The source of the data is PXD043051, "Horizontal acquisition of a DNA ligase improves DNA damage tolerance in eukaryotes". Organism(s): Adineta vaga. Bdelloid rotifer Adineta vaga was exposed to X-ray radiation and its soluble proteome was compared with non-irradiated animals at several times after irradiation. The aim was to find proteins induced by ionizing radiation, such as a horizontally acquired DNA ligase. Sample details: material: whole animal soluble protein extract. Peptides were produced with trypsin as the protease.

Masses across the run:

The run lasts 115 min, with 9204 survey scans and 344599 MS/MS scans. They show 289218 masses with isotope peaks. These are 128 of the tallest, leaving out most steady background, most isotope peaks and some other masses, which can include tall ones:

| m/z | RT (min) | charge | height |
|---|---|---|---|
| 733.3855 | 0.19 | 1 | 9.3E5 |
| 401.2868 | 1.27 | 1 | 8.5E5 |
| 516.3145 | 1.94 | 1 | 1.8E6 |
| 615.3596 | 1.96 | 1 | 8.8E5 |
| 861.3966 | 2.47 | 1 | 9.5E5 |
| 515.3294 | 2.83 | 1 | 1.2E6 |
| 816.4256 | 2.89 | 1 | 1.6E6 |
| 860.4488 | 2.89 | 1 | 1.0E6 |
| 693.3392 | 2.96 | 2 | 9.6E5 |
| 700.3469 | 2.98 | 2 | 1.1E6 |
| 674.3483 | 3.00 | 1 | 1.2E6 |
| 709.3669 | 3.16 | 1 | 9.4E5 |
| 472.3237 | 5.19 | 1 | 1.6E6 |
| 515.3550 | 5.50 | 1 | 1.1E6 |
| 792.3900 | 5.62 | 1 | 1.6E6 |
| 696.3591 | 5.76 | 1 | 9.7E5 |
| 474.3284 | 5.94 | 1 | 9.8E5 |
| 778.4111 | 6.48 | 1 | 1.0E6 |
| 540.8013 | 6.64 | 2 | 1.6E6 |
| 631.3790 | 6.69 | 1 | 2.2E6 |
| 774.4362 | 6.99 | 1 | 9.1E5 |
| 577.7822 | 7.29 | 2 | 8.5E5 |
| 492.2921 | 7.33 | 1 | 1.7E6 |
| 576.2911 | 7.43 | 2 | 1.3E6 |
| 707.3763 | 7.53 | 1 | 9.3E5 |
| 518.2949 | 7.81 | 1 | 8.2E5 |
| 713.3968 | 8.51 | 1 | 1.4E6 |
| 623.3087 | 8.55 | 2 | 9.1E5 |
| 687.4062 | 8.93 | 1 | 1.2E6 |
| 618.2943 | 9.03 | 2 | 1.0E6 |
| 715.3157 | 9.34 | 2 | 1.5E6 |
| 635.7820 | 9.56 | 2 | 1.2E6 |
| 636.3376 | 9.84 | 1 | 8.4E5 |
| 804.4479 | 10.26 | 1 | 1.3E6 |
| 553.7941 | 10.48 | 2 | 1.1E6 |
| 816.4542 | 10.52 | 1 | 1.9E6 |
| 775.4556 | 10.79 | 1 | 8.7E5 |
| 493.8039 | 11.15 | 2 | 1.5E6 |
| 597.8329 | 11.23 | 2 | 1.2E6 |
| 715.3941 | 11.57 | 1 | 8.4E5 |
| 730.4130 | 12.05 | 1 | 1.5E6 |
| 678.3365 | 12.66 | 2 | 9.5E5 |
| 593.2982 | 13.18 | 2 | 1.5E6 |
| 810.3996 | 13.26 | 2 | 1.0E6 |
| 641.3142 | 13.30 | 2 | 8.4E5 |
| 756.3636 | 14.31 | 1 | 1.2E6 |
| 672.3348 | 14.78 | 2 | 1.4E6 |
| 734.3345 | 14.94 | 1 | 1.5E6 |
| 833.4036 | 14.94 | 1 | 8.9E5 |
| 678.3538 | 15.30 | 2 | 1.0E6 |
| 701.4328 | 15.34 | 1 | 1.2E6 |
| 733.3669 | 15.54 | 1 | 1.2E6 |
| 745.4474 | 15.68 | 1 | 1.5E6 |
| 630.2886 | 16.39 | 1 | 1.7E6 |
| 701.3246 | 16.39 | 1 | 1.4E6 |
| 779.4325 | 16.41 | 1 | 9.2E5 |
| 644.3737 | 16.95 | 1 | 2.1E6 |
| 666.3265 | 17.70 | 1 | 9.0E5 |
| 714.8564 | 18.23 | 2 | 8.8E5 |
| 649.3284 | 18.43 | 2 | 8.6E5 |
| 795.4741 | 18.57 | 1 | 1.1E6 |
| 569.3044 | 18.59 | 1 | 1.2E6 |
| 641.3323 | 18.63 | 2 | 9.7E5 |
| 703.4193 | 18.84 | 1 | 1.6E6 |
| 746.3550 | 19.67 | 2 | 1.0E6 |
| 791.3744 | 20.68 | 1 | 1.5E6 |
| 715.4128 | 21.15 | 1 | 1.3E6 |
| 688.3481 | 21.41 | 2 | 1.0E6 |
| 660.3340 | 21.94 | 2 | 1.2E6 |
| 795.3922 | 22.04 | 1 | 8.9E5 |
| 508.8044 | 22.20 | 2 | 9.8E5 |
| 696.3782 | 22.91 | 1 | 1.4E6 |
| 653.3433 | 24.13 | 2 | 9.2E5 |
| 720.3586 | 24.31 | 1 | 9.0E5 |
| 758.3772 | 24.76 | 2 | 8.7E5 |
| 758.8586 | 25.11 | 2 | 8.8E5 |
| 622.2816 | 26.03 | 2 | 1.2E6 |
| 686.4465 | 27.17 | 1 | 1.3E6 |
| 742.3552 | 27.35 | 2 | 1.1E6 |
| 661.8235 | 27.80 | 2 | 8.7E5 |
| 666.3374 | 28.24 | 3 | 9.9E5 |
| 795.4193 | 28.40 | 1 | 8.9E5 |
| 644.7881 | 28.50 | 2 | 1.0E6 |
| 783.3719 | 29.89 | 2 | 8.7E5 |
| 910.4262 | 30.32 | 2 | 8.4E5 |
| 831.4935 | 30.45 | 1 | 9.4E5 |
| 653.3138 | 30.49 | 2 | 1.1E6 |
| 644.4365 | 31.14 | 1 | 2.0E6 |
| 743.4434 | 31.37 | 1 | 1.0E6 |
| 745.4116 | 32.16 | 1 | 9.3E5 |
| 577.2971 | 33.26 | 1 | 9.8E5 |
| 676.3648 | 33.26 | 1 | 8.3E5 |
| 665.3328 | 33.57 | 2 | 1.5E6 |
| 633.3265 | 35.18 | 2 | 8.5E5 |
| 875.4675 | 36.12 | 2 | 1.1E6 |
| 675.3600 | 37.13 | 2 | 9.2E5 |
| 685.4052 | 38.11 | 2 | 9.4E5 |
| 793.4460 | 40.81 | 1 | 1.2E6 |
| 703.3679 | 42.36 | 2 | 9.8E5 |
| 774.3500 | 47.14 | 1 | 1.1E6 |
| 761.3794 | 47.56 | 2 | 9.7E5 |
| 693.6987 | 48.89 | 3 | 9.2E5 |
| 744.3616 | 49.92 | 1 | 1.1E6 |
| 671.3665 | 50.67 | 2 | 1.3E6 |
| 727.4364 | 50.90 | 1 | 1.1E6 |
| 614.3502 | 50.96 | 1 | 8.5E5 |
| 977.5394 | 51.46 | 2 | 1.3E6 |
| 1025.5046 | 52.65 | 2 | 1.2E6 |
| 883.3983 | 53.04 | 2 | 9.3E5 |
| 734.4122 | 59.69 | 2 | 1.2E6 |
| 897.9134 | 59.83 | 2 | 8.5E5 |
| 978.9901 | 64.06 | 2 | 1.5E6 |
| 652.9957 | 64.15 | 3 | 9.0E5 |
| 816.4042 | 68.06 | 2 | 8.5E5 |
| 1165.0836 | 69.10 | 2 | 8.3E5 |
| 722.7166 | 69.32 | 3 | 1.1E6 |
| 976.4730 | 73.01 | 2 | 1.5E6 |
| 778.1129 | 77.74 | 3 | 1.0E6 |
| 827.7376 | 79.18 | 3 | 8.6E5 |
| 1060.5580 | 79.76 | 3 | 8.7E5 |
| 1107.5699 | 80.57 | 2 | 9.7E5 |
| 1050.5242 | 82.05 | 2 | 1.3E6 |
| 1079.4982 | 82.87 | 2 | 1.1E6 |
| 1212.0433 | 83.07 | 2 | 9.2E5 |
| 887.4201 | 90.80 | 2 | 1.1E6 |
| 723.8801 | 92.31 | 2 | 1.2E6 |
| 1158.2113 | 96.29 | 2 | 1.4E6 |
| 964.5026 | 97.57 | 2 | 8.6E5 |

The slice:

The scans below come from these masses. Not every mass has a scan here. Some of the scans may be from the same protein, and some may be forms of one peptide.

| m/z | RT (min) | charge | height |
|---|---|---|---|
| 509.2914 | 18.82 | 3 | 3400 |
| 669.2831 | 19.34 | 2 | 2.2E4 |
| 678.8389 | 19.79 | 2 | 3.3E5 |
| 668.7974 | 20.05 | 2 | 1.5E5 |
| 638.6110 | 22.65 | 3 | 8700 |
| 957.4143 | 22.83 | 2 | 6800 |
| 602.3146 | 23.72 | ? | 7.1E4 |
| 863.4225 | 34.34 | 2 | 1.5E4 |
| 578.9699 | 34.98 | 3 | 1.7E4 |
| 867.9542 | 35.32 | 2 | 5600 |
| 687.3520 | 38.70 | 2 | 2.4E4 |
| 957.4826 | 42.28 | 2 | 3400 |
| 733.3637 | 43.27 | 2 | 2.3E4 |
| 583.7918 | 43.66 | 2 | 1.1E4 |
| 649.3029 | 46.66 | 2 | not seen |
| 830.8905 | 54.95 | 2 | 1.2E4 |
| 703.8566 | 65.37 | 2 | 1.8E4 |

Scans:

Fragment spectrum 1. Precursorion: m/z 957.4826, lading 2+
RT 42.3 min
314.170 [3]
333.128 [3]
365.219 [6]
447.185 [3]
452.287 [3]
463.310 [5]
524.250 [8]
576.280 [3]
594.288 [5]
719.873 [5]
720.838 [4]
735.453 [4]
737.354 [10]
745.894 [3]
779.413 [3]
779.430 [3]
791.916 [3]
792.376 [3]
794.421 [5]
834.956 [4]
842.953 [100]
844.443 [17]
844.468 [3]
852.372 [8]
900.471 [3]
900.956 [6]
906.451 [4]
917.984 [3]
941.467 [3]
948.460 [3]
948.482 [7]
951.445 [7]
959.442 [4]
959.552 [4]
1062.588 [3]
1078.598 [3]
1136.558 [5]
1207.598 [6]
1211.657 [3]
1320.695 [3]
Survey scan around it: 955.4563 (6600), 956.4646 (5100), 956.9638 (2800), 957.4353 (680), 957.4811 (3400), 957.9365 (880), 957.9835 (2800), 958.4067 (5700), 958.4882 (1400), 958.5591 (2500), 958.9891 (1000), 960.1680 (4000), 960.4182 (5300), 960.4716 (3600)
Matched peaks: y6 at 737.354, y7 at 852.372, y8 at 951.445, y9 at 1136.558, y10 at 1207.598, y11 at 1320.695, y13++ at 745.894, y14++ at 794.421, y15++ at 842.953, y16++ at 900.471, b6 at 594.288, b10 at 1062.588, b6-H2O at 576.280, precursor-H2O++ at 948.482, internal PPVA at 365.219, internal PVALA at 452.287
Best match: NDPPVALAK[+57.0215]VDC[+57.0215]TVETK
Match probability: 0.90
Protein: Protein disulfide-isomerase (EDS130_LOCUS8120, A0A813XIN6, Adineta ricciae)

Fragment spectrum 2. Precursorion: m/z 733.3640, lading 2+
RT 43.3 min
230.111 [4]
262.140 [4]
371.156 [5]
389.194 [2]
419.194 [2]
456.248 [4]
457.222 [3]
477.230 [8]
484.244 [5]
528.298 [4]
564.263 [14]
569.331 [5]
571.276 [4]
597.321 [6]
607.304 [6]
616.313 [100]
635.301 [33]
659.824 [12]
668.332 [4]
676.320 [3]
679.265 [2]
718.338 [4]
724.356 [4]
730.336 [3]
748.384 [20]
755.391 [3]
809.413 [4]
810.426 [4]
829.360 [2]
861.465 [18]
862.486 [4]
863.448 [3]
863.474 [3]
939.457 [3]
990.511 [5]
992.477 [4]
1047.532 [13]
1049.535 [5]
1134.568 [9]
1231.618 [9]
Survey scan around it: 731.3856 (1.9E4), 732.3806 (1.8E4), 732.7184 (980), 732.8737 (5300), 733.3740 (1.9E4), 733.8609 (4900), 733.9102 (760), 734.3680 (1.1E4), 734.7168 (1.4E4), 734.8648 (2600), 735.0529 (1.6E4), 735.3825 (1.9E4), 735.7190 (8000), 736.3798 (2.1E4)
Matched peaks: y2 at 262.140, y5 at 477.230, y6 at 564.263, y7 at 635.301, y8 at 748.384, y9 at 861.465, y10 at 990.511, y11 at 1047.532, y12 at 1134.568, y13 at 1231.618, y13++ at 616.313, y14++ at 659.824, b4 at 419.194, b7 at 718.338, y13-H2O++ at 607.304, precursor-H2O++ at 724.356, internal PSGE at 371.156, internal PSGEL at 484.244, internal PSGELL at 597.321
Best match: FSPSGELLASGSADK
Match probability: 0.99
Protein: WDR5-like beta-propeller domain-containing protein (EDS130_LOCUS17985, A0A814L7V1, Adineta ricciae)

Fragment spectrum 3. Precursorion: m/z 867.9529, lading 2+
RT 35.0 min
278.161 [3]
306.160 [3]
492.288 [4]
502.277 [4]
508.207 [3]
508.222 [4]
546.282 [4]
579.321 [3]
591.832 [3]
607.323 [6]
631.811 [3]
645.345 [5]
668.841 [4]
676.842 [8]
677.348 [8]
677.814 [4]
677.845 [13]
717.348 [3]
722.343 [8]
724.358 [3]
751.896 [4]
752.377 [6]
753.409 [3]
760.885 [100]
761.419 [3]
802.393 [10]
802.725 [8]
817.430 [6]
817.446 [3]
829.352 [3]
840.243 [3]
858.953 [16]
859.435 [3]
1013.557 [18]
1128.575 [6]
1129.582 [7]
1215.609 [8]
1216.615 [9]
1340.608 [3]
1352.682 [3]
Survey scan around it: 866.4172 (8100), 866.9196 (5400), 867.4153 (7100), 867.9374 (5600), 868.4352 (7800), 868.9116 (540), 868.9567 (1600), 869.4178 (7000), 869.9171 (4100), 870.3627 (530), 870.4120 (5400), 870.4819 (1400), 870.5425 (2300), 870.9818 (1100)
Matched peaks: y4 at 546.282, y5 at 645.345, y7 at 817.430, y9 at 1013.557, y10 at 1128.575, y11 at 1215.609, y12 at 1352.682, y12++ at 676.842, y14++ at 760.885, b6 at 607.323, b7 at 722.343, y14-NH3++ at 752.377, b5-H2O at 502.277, precursor-H2O++ at 858.953, precursor-NH3++ at 859.435, y12++ iso1 at 677.348, y12++ iso2 at 677.845, y10 iso1 at 1129.582, y11 iso1 at 1216.615
Best match: TLPAHSDPVTAVHFSR
Match probability: 0.99
Protein: WDR5-like beta-propeller domain-containing protein (EDS130_LOCUS17985, A0A814L7V1, Adineta ricciae)

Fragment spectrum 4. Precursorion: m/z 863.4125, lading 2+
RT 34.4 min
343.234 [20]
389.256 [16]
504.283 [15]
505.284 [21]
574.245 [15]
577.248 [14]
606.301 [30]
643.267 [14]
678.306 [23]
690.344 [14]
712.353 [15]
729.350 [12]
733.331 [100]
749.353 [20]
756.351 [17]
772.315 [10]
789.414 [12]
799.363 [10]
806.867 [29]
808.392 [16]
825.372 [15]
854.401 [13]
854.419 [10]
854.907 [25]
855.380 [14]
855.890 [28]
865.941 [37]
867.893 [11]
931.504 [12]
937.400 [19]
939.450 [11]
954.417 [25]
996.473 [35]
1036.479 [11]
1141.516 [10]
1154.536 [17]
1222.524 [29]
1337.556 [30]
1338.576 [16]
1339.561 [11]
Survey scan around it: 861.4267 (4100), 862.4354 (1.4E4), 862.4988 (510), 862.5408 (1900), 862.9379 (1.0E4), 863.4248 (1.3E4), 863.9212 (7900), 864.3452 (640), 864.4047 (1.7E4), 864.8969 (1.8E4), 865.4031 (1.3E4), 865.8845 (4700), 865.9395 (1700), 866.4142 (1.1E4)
Matched peaks: y5 at 606.301, y8 at 937.400, y9 at 1036.479, y11 at 1222.524, y12 at 1337.556, y13++ at 733.331, y14++ at 806.867, b3 at 389.256, b4 at 504.283, b6 at 690.344, b7 at 789.414, y10-H2O++ at 574.245, precursor-H2O++ at 854.401, precursor-NH3++ at 854.907
Best match: IFKN[+0.9840]GEVSEDYNGPR
Match probability: 0.99
Protein: Protein disulfide-isomerase (EDS130_LOCUS8120, A0A813XIN6, Adineta ricciae)

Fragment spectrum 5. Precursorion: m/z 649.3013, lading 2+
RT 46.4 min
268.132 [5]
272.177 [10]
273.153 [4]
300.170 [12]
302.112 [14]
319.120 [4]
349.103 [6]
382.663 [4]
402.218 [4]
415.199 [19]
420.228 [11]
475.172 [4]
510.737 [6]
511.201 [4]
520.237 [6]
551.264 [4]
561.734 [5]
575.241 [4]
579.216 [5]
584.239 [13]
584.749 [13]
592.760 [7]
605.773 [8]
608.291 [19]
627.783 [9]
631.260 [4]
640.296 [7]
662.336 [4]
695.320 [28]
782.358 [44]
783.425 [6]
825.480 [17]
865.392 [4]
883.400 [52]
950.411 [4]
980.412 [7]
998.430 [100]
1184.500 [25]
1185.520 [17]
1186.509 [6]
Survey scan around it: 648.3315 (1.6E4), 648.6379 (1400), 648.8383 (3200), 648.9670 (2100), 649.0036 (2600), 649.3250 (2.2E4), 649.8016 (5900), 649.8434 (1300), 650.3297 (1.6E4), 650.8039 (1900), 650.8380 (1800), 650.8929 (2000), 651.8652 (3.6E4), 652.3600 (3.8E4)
Matched peaks: y3 at 420.228, y4 at 551.264, y5 at 608.291, y6 at 695.320, y7 at 782.358, y8 at 883.400, y9 at 998.430, y10 at 1184.500, y10++ at 592.760, b2 at 300.170, b3 at 415.199, y3-H2O at 402.218, y8-H2O at 865.392, y9-H2O at 980.412, y10-NH3++ at 584.239, a2 at 272.177, precursor-H2O++ at 640.296, internal WD at 302.112, internal GMC[+57.0215] at 349.103
Best match: IWDTSSGMC[+57.0215]LK
Match probability: 0.99
Protein: WDR5-like beta-propeller domain-containing protein (EDS130_LOCUS17985, A0A814L7V1, Adineta ricciae)

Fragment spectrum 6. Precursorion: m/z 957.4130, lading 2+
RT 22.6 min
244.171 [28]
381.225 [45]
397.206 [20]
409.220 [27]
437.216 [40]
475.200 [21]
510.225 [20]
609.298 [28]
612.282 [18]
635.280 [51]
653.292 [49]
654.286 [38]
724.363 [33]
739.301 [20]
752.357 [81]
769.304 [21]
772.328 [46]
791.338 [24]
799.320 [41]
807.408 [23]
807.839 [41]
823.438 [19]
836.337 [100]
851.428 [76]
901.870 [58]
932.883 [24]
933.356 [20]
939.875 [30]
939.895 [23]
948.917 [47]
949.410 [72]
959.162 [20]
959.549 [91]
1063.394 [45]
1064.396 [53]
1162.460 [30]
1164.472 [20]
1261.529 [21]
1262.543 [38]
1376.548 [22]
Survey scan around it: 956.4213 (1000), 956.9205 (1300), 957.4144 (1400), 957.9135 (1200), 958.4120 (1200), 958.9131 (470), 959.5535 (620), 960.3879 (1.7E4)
Matched peaks: y3 at 381.225, y5 at 612.282, y6 at 772.328, y8 at 1063.394, y9 at 1162.460, y10 at 1261.529, y11 at 1376.548, y12++ at 739.301, y13++ at 807.839, y14++ at 836.337, b4 at 437.216, b6 at 653.292, b7 at 752.357, b8 at 851.428, y13-NH3++ at 799.320, b6-H2O at 635.280, a4 at 409.220, a7 at 724.363, y8 iso1 at 1064.396
Best match: LEGHTDVVMC[+57.0215]C[+57.0215]AC[+57.0215]HPK
Match probability: 0.99
Protein: WDR5-like beta-propeller domain-containing protein (EDS130_LOCUS17985, A0A814L7V1, Adineta ricciae)

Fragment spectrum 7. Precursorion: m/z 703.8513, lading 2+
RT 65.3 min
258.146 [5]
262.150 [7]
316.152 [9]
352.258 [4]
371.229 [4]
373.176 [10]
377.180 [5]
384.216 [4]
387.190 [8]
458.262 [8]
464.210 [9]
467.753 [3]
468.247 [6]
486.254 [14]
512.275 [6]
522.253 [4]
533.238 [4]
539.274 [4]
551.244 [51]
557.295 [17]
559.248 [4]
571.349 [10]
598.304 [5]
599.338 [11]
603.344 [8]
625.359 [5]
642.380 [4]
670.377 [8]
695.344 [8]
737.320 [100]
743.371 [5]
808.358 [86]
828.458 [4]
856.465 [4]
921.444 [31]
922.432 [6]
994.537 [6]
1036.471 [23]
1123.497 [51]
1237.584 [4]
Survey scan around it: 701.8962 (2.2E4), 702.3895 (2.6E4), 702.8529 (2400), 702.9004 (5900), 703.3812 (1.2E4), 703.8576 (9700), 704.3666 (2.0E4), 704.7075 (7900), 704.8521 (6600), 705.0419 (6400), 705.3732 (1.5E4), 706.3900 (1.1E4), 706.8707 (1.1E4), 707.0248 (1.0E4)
Matched peaks: y2 at 262.150, y3 at 377.180, y4 at 464.210, y5 at 551.244, y6 at 737.320, y7 at 808.358, y8 at 921.444, y9 at 1036.471, y10 at 1123.497, b4 at 371.229, b5 at 486.254, b6 at 599.338, b7 at 670.377, b8 at 856.465, y5-H2O at 533.238, b5-H2O at 468.247, a5 at 458.262, a6 at 571.349, a7 at 642.380, a8 at 828.458, precursor-NH3++ at 695.344, internal GIS at 258.146, internal ISD at 316.152, internal SDLA at 387.190
Best match: LGISDLAWSSDSR
Match probability: 0.99
Protein: WDR5-like beta-propeller domain-containing protein (EDS130_LOCUS17985, A0A814L7V1, Adineta ricciae)

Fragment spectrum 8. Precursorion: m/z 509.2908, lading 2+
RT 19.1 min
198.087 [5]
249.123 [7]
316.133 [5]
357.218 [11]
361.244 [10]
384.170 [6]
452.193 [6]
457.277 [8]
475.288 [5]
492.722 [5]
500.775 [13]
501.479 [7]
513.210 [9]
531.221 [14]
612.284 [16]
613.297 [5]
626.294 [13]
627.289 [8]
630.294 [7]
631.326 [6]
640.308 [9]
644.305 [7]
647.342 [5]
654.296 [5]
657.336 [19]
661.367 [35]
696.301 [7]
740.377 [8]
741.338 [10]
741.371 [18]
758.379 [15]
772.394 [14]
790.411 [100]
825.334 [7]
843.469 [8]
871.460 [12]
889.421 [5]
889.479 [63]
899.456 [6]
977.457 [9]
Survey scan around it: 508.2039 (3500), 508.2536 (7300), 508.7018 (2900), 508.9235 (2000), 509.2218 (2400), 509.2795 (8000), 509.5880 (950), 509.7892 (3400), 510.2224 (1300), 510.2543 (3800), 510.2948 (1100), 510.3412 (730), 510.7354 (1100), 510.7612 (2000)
Matched peaks: y3 at 361.244, y4 at 475.288, y5 at 661.367, y6 at 790.411, y7 at 889.479, b3 at 357.218, b5 at 657.336, b6 at 758.379, b7 at 871.460, y4-H2O at 457.277, y6-H2O at 772.394, b5-NH3 at 640.308, b6-H2O at 740.377, a7 at 843.469, precursor-NH3++ at 500.775, internal EWNT at 531.221
Best match: KVEWNTLK
Match probability: 0.99
Protein: Uncharacterized protein (EDS130_LOCUS34411, A0A815IQC7, Adineta ricciae)

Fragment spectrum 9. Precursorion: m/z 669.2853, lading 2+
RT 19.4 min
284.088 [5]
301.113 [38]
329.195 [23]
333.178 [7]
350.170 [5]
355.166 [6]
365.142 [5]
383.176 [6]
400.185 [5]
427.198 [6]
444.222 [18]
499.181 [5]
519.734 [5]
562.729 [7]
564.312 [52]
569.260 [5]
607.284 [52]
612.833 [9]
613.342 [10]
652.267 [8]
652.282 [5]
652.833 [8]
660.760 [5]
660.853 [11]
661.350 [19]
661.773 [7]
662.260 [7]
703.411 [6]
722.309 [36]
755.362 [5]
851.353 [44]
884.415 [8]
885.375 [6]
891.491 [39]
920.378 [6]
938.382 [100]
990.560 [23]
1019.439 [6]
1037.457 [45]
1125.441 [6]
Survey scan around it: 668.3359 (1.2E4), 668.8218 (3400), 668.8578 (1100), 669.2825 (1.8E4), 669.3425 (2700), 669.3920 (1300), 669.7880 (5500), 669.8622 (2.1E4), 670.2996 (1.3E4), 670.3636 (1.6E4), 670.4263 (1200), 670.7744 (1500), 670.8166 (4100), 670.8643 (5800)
Matched peaks: y3 at 329.195, y4 at 444.222, y5 at 607.284, y6 at 722.309, y7 at 851.353, y8 at 938.382, y9 at 1037.457, b3 at 301.113, b4 at 400.185, y4-NH3 at 427.198, y8-H2O at 920.378, y9-H2O at 1019.439, b3-NH3 at 284.088, precursor-NH3++ at 660.760
Best match: NGEVSEDYN[+0.9840]GPR
Match probability: 0.99
Protein: Protein disulfide-isomerase (EDS130_LOCUS8120, A0A813XIN6, Adineta ricciae)

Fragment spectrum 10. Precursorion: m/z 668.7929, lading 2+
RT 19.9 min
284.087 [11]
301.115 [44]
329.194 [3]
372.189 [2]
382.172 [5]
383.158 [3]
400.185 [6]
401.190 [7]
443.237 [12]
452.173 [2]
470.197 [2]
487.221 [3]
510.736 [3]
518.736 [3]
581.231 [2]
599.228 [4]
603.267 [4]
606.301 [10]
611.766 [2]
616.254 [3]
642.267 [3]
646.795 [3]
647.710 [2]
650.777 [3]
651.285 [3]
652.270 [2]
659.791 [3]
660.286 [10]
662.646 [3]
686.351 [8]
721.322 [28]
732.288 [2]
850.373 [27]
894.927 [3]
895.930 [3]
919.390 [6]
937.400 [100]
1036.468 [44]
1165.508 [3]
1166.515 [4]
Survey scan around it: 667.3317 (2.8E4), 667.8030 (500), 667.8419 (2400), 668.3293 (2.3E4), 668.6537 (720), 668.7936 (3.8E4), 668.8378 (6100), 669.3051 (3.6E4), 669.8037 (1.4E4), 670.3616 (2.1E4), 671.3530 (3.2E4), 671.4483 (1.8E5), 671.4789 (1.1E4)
Relative to scan 9, this peptide measures about 0.98 Da lighter. Recurring here: that scan's b3, b4 and y3. Shifted by that mass: scan 9's y4 to 443.237, y5 to 606.301, y6 to 721.322, y7 to 850.373, y8 to 937.400.
Matched peaks: y3 at 329.194, y4 at 443.237, y5 at 606.301, y6 at 721.322, y7 at 850.373, y8 at 937.400, y9 at 1036.468, y9++ at 518.736, y10 at 1165.508, y11++ at 611.766, b3 at 301.115, b4 at 400.185, b5 at 487.221, b6 at 616.254, y8-H2O at 919.390, y11-NH3++ at 603.267, b3-NH3 at 284.087, b4-H2O at 382.172, b4-NH3 at 383.158, b5-NH3 at 470.197, b6-NH3 at 599.228, a4 at 372.189, precursor-H2O++ at 659.791, precursor-NH3++ at 660.286, y10 iso1 at 1166.515
Best match: NGEVSEDYNGPR
Match probability: 0.99
Protein: Protein disulfide-isomerase (EDS130_LOCUS8120, A0A813XIN6, Adineta ricciae)

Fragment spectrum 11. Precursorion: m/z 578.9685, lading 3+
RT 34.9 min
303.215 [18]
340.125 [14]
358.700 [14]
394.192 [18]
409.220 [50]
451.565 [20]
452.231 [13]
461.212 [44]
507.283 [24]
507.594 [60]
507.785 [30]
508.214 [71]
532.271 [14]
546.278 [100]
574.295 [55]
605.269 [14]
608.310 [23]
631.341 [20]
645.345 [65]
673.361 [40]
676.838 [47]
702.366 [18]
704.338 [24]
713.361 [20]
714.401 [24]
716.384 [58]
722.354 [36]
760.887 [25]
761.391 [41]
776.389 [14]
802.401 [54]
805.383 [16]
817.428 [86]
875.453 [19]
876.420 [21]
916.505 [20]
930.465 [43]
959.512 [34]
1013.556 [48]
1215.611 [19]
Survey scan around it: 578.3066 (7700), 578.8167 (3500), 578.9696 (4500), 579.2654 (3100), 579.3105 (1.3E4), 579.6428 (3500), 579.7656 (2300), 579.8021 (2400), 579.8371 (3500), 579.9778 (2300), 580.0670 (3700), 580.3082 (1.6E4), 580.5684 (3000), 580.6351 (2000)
Same neutral mass as scan 3, in a different charge state and at about the same time. Recurring here: that scan's b7, y4, y5, y7, y9, y11, y12++ and y14++.
Matched peaks: y3 at 409.220, y4 at 546.278, y5 at 645.345, y6 at 716.384, y6++ at 358.700, y7 at 817.428, y8 at 916.505, y9 at 1013.556, y9++ at 507.283, y11 at 1215.611, y11++ at 608.310, y12++ at 676.838, y14++ at 760.887, y14+++ at 507.594, b7 at 722.354, b7-H2O at 704.338, internal HSD at 340.125, internal PAHSD at 508.214, internal PAHSDP at 605.269, y9++ iso1 at 507.785, y14++ iso1 at 761.391
Best match: TLPAHSDPVTAVHFSR
Match probability: 0.99
Protein: WDR5-like beta-propeller domain-containing protein (EDS130_LOCUS17985, A0A814L7V1, Adineta ricciae)

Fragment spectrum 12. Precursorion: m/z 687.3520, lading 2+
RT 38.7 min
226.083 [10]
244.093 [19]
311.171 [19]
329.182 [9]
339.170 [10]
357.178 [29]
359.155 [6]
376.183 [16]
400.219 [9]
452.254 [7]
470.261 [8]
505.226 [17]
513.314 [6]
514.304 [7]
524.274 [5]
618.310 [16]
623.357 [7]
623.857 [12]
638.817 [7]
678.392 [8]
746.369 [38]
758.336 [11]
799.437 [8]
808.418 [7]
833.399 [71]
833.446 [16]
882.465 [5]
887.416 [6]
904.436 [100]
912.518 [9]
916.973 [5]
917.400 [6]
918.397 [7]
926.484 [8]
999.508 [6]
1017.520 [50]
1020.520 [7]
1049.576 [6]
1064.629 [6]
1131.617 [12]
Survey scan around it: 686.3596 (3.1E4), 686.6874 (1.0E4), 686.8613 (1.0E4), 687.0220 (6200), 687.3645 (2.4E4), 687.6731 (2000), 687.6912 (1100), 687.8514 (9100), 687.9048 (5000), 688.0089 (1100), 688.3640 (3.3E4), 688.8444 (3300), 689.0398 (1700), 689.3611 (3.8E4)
Matched peaks: y3 at 376.183, y4 at 505.226, y5 at 618.310, y7 at 746.369, y8 at 833.399, y9 at 904.436, y10 at 1017.520, b2 at 244.093, b3 at 357.178, b4 at 470.261, y3-NH3 at 359.155, y9-NH3 at 887.416, y10-H2O at 999.508, b2-H2O at 226.083, b3-H2O at 339.170, b4-H2O at 452.254, b5-NH3 at 524.274, a3 at 329.182
Best match: ENIIASGALENDK
Match probability: 0.99
Protein: WDR5-like beta-propeller domain-containing protein (EDS130_LOCUS17985, A0A814L7V1, Adineta ricciae)
Further peaks fit a co-eluting peptide: KPVHLTAFIGYK [z=2] - y7 at 799.437, y8 at 912.518, y9 at 1049.576, b10 at 1064.629

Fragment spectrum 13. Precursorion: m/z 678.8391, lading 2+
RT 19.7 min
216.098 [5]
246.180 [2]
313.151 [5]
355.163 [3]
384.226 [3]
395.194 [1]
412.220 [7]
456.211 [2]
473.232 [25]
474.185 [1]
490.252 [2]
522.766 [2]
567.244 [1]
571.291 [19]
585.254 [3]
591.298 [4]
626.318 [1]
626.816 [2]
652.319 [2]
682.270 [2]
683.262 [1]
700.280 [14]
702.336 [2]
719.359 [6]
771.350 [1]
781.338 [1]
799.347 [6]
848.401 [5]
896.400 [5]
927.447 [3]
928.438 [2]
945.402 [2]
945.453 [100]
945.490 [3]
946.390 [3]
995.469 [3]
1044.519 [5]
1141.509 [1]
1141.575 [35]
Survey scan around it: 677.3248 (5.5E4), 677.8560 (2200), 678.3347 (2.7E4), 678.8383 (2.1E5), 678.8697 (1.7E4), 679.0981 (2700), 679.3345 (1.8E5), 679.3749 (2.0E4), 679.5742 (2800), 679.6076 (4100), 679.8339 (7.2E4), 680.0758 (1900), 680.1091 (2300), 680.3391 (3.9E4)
Matched peaks: y2 at 246.180, y4 at 490.252, y5 at 591.298, y6 at 719.359, y9 at 1044.519, y9++ at 522.766, y10 at 1141.575, y10++ at 571.291, b2 at 216.098, b3 at 313.151, y6-NH3 at 702.336, y11-H2O++ at 626.318, internal DQTE at 474.185, y11-H2O++ iso1 at 626.816
Best match: SQPIPDQTEDVK
Match probability: 0.99
Protein: a variant or close relative of Protein disulfide-isomerase (EDS130_LOCUS8120, A0A813XIN6, Adineta ricciae)

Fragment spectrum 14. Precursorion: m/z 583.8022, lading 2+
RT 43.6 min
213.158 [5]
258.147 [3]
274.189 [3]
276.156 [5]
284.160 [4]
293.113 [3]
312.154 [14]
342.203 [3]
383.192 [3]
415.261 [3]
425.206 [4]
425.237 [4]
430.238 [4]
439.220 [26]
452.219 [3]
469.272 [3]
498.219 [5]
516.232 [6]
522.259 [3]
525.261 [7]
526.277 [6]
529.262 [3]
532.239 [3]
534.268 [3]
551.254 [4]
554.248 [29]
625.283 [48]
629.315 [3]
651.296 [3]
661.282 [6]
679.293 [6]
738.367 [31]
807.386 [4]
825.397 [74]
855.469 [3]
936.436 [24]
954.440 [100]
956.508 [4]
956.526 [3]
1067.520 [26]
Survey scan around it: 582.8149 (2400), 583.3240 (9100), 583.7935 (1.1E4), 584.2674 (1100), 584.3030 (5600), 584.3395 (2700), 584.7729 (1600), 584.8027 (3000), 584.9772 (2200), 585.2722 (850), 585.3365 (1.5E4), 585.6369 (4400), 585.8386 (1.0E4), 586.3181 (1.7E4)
Matched peaks: y2 at 276.156, y3 at 439.220, y4 at 554.248, y5 at 625.283, y6 at 738.367, y7 at 825.397, y8 at 954.440, y9 at 1067.520, y9++ at 534.268, b2 at 213.158, b3 at 342.203, y2-H2O at 258.147, y7-H2O at 807.386, y8-H2O at 936.436, y9-H2O++ at 525.261, internal YE at 293.113
Best match: VLESLADYEK
Match probability: 0.99
Protein: a variant or close relative of Protein disulfide-isomerase (EDS130_LOCUS8120, A0A813XIN6, Adineta ricciae)

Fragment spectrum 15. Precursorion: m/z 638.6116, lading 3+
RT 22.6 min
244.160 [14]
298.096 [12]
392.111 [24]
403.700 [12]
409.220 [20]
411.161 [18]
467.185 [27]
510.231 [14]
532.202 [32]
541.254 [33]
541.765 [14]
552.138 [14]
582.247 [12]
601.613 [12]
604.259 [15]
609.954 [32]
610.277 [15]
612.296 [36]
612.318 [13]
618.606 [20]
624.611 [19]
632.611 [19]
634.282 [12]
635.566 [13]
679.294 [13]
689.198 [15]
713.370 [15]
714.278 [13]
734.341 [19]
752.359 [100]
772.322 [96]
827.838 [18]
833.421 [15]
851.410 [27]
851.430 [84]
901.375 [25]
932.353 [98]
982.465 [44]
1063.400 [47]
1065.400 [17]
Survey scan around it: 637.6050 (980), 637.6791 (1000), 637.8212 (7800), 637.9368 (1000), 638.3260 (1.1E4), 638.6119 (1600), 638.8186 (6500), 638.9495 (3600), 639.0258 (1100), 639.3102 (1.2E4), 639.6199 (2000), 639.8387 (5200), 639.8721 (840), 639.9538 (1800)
The same neutral mass as scan 6, in a different charge state and at about the same time. Shared peaks include that scan's b7, b8, y5, y6 and y8.
Matched peaks: y4 at 541.254, y5 at 612.296, y6 at 772.322, y7 at 932.353, y8 at 1063.400, y8++ at 532.202, b7 at 752.359, b8 at 851.430, b9 at 982.465, y14-NH3++ at 827.838, b7-H2O at 734.341, b8-H2O at 833.421, precursor-H2O+++ at 632.611, internal C[+57.0215]H at 298.096, internal GHTD at 411.161, internal C[+57.0215]C[+57.0215]AC[+57.0215] at 552.138
Best match: LEGHTDVVMC[+57.0215]C[+57.0215]AC[+57.0215]HPK
Match probability: 0.90
Protein: WDR5-like beta-propeller domain-containing protein (EDS130_LOCUS17985, A0A814L7V1, Adineta ricciae)

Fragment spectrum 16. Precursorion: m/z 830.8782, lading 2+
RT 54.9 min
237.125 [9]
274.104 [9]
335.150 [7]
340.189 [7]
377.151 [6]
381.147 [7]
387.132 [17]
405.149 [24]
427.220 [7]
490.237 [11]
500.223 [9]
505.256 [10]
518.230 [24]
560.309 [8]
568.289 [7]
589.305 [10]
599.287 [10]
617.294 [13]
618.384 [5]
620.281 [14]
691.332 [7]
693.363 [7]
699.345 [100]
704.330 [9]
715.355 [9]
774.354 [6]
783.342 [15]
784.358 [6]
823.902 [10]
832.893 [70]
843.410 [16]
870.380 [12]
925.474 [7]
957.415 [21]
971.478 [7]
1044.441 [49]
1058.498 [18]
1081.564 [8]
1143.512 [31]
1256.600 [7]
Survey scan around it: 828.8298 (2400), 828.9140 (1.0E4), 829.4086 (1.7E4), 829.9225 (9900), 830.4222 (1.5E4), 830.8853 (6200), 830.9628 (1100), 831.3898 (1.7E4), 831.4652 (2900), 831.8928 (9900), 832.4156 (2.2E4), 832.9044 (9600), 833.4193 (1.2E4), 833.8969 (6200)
Matched peaks: y2 at 335.150, y4 at 505.256, y5 at 620.281, y6 at 783.342, y7 at 870.380, y8 at 957.415, y9 at 1044.441, y10 at 1143.512, y11 at 1256.600, b3 at 274.104, b4 at 405.149, b5 at 518.230, b6 at 617.294, b7 at 704.330, b4-H2O at 387.132, b5-H2O at 500.223, b6-H2O at 599.287, a4 at 377.151, a5 at 490.237, a6 at 589.305
Best match: DGTMIVSSSYDGLC[+57.0215]R
Match probability: 0.90
Protein: WDR5-like beta-propeller domain-containing protein (EDS130_LOCUS17985, A0A814L7V1, Adineta ricciae)

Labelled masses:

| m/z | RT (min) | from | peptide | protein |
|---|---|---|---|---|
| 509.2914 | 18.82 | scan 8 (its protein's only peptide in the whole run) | KVEWNTLK | Uncharacterized protein (A0A815IQC7) (rests on one peptide) |
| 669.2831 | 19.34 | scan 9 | NGEVSEDYN[+0.9840]GPR | Protein disulfide-isomerase (A0A813XIN6) |
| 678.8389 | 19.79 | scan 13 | SQPIPDQTEDVK | a variant or close relative of Protein disulfide-isomerase (A0A813XIN6) |
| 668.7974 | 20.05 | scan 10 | NGEVSEDYNGPR | Protein disulfide-isomerase (A0A813XIN6) |
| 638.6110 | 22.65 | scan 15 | LEGHTDVVMC[+57.0215]C[+57.0215]AC[+57.0215]HPK | WDR5-like beta-propeller domain-containing protein (A0A814L7V1) |
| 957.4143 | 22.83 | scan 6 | LEGHTDVVMC[+57.0215]C[+57.0215]AC[+57.0215]HPK | WDR5-like beta-propeller domain-containing protein (A0A814L7V1) |
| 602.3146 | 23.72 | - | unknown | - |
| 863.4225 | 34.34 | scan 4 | IFKN[+0.9840]GEVSEDYNGPR | Protein disulfide-isomerase (A0A813XIN6) |
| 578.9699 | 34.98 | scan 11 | TLPAHSDPVTAVHFSR | WDR5-like beta-propeller domain-containing protein (A0A814L7V1) |
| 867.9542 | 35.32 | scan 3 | TLPAHSDPVTAVHFSR | WDR5-like beta-propeller domain-containing protein (A0A814L7V1) |
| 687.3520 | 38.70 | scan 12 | ENIIASGALENDK | WDR5-like beta-propeller domain-containing protein (A0A814L7V1) |
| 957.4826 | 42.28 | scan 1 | NDPPVALAK[+57.0215]VDC[+57.0215]TVETK | Protein disulfide-isomerase (A0A813XIN6) |
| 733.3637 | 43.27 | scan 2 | FSPSGELLASGSADK | WDR5-like beta-propeller domain-containing protein (A0A814L7V1) |
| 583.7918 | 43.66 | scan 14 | VLESLADYEK | a variant or close relative of Protein disulfide-isomerase (A0A813XIN6) |
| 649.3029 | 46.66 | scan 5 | IWDTSSGMC[+57.0215]LK | WDR5-like beta-propeller domain-containing protein (A0A814L7V1) |
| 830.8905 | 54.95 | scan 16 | DGTMIVSSSYDGLC[+57.0215]R | WDR5-like beta-propeller domain-containing protein (A0A814L7V1) |
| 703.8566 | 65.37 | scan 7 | LGISDLAWSSDSR | WDR5-like beta-propeller domain-containing protein (A0A814L7V1) |

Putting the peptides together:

- Scans 1, 4, 9, 10, 13 and 14: 5 peptides of Protein disulfide-isomerase (EDS130_LOCUS8120, A0A813XIN6, Adineta ricciae) or of its close relatives.
- Scans 2, 3, 5, 6, 7, 11, 12, 15 and 16: 7 peptides of WDR5-like beta-propeller domain-containing protein (EDS130_LOCUS17985, A0A814L7V1, Adineta ricciae). These scans cover residues 61-75, 96-108, 174-215 and 305-333 of its 342 residues.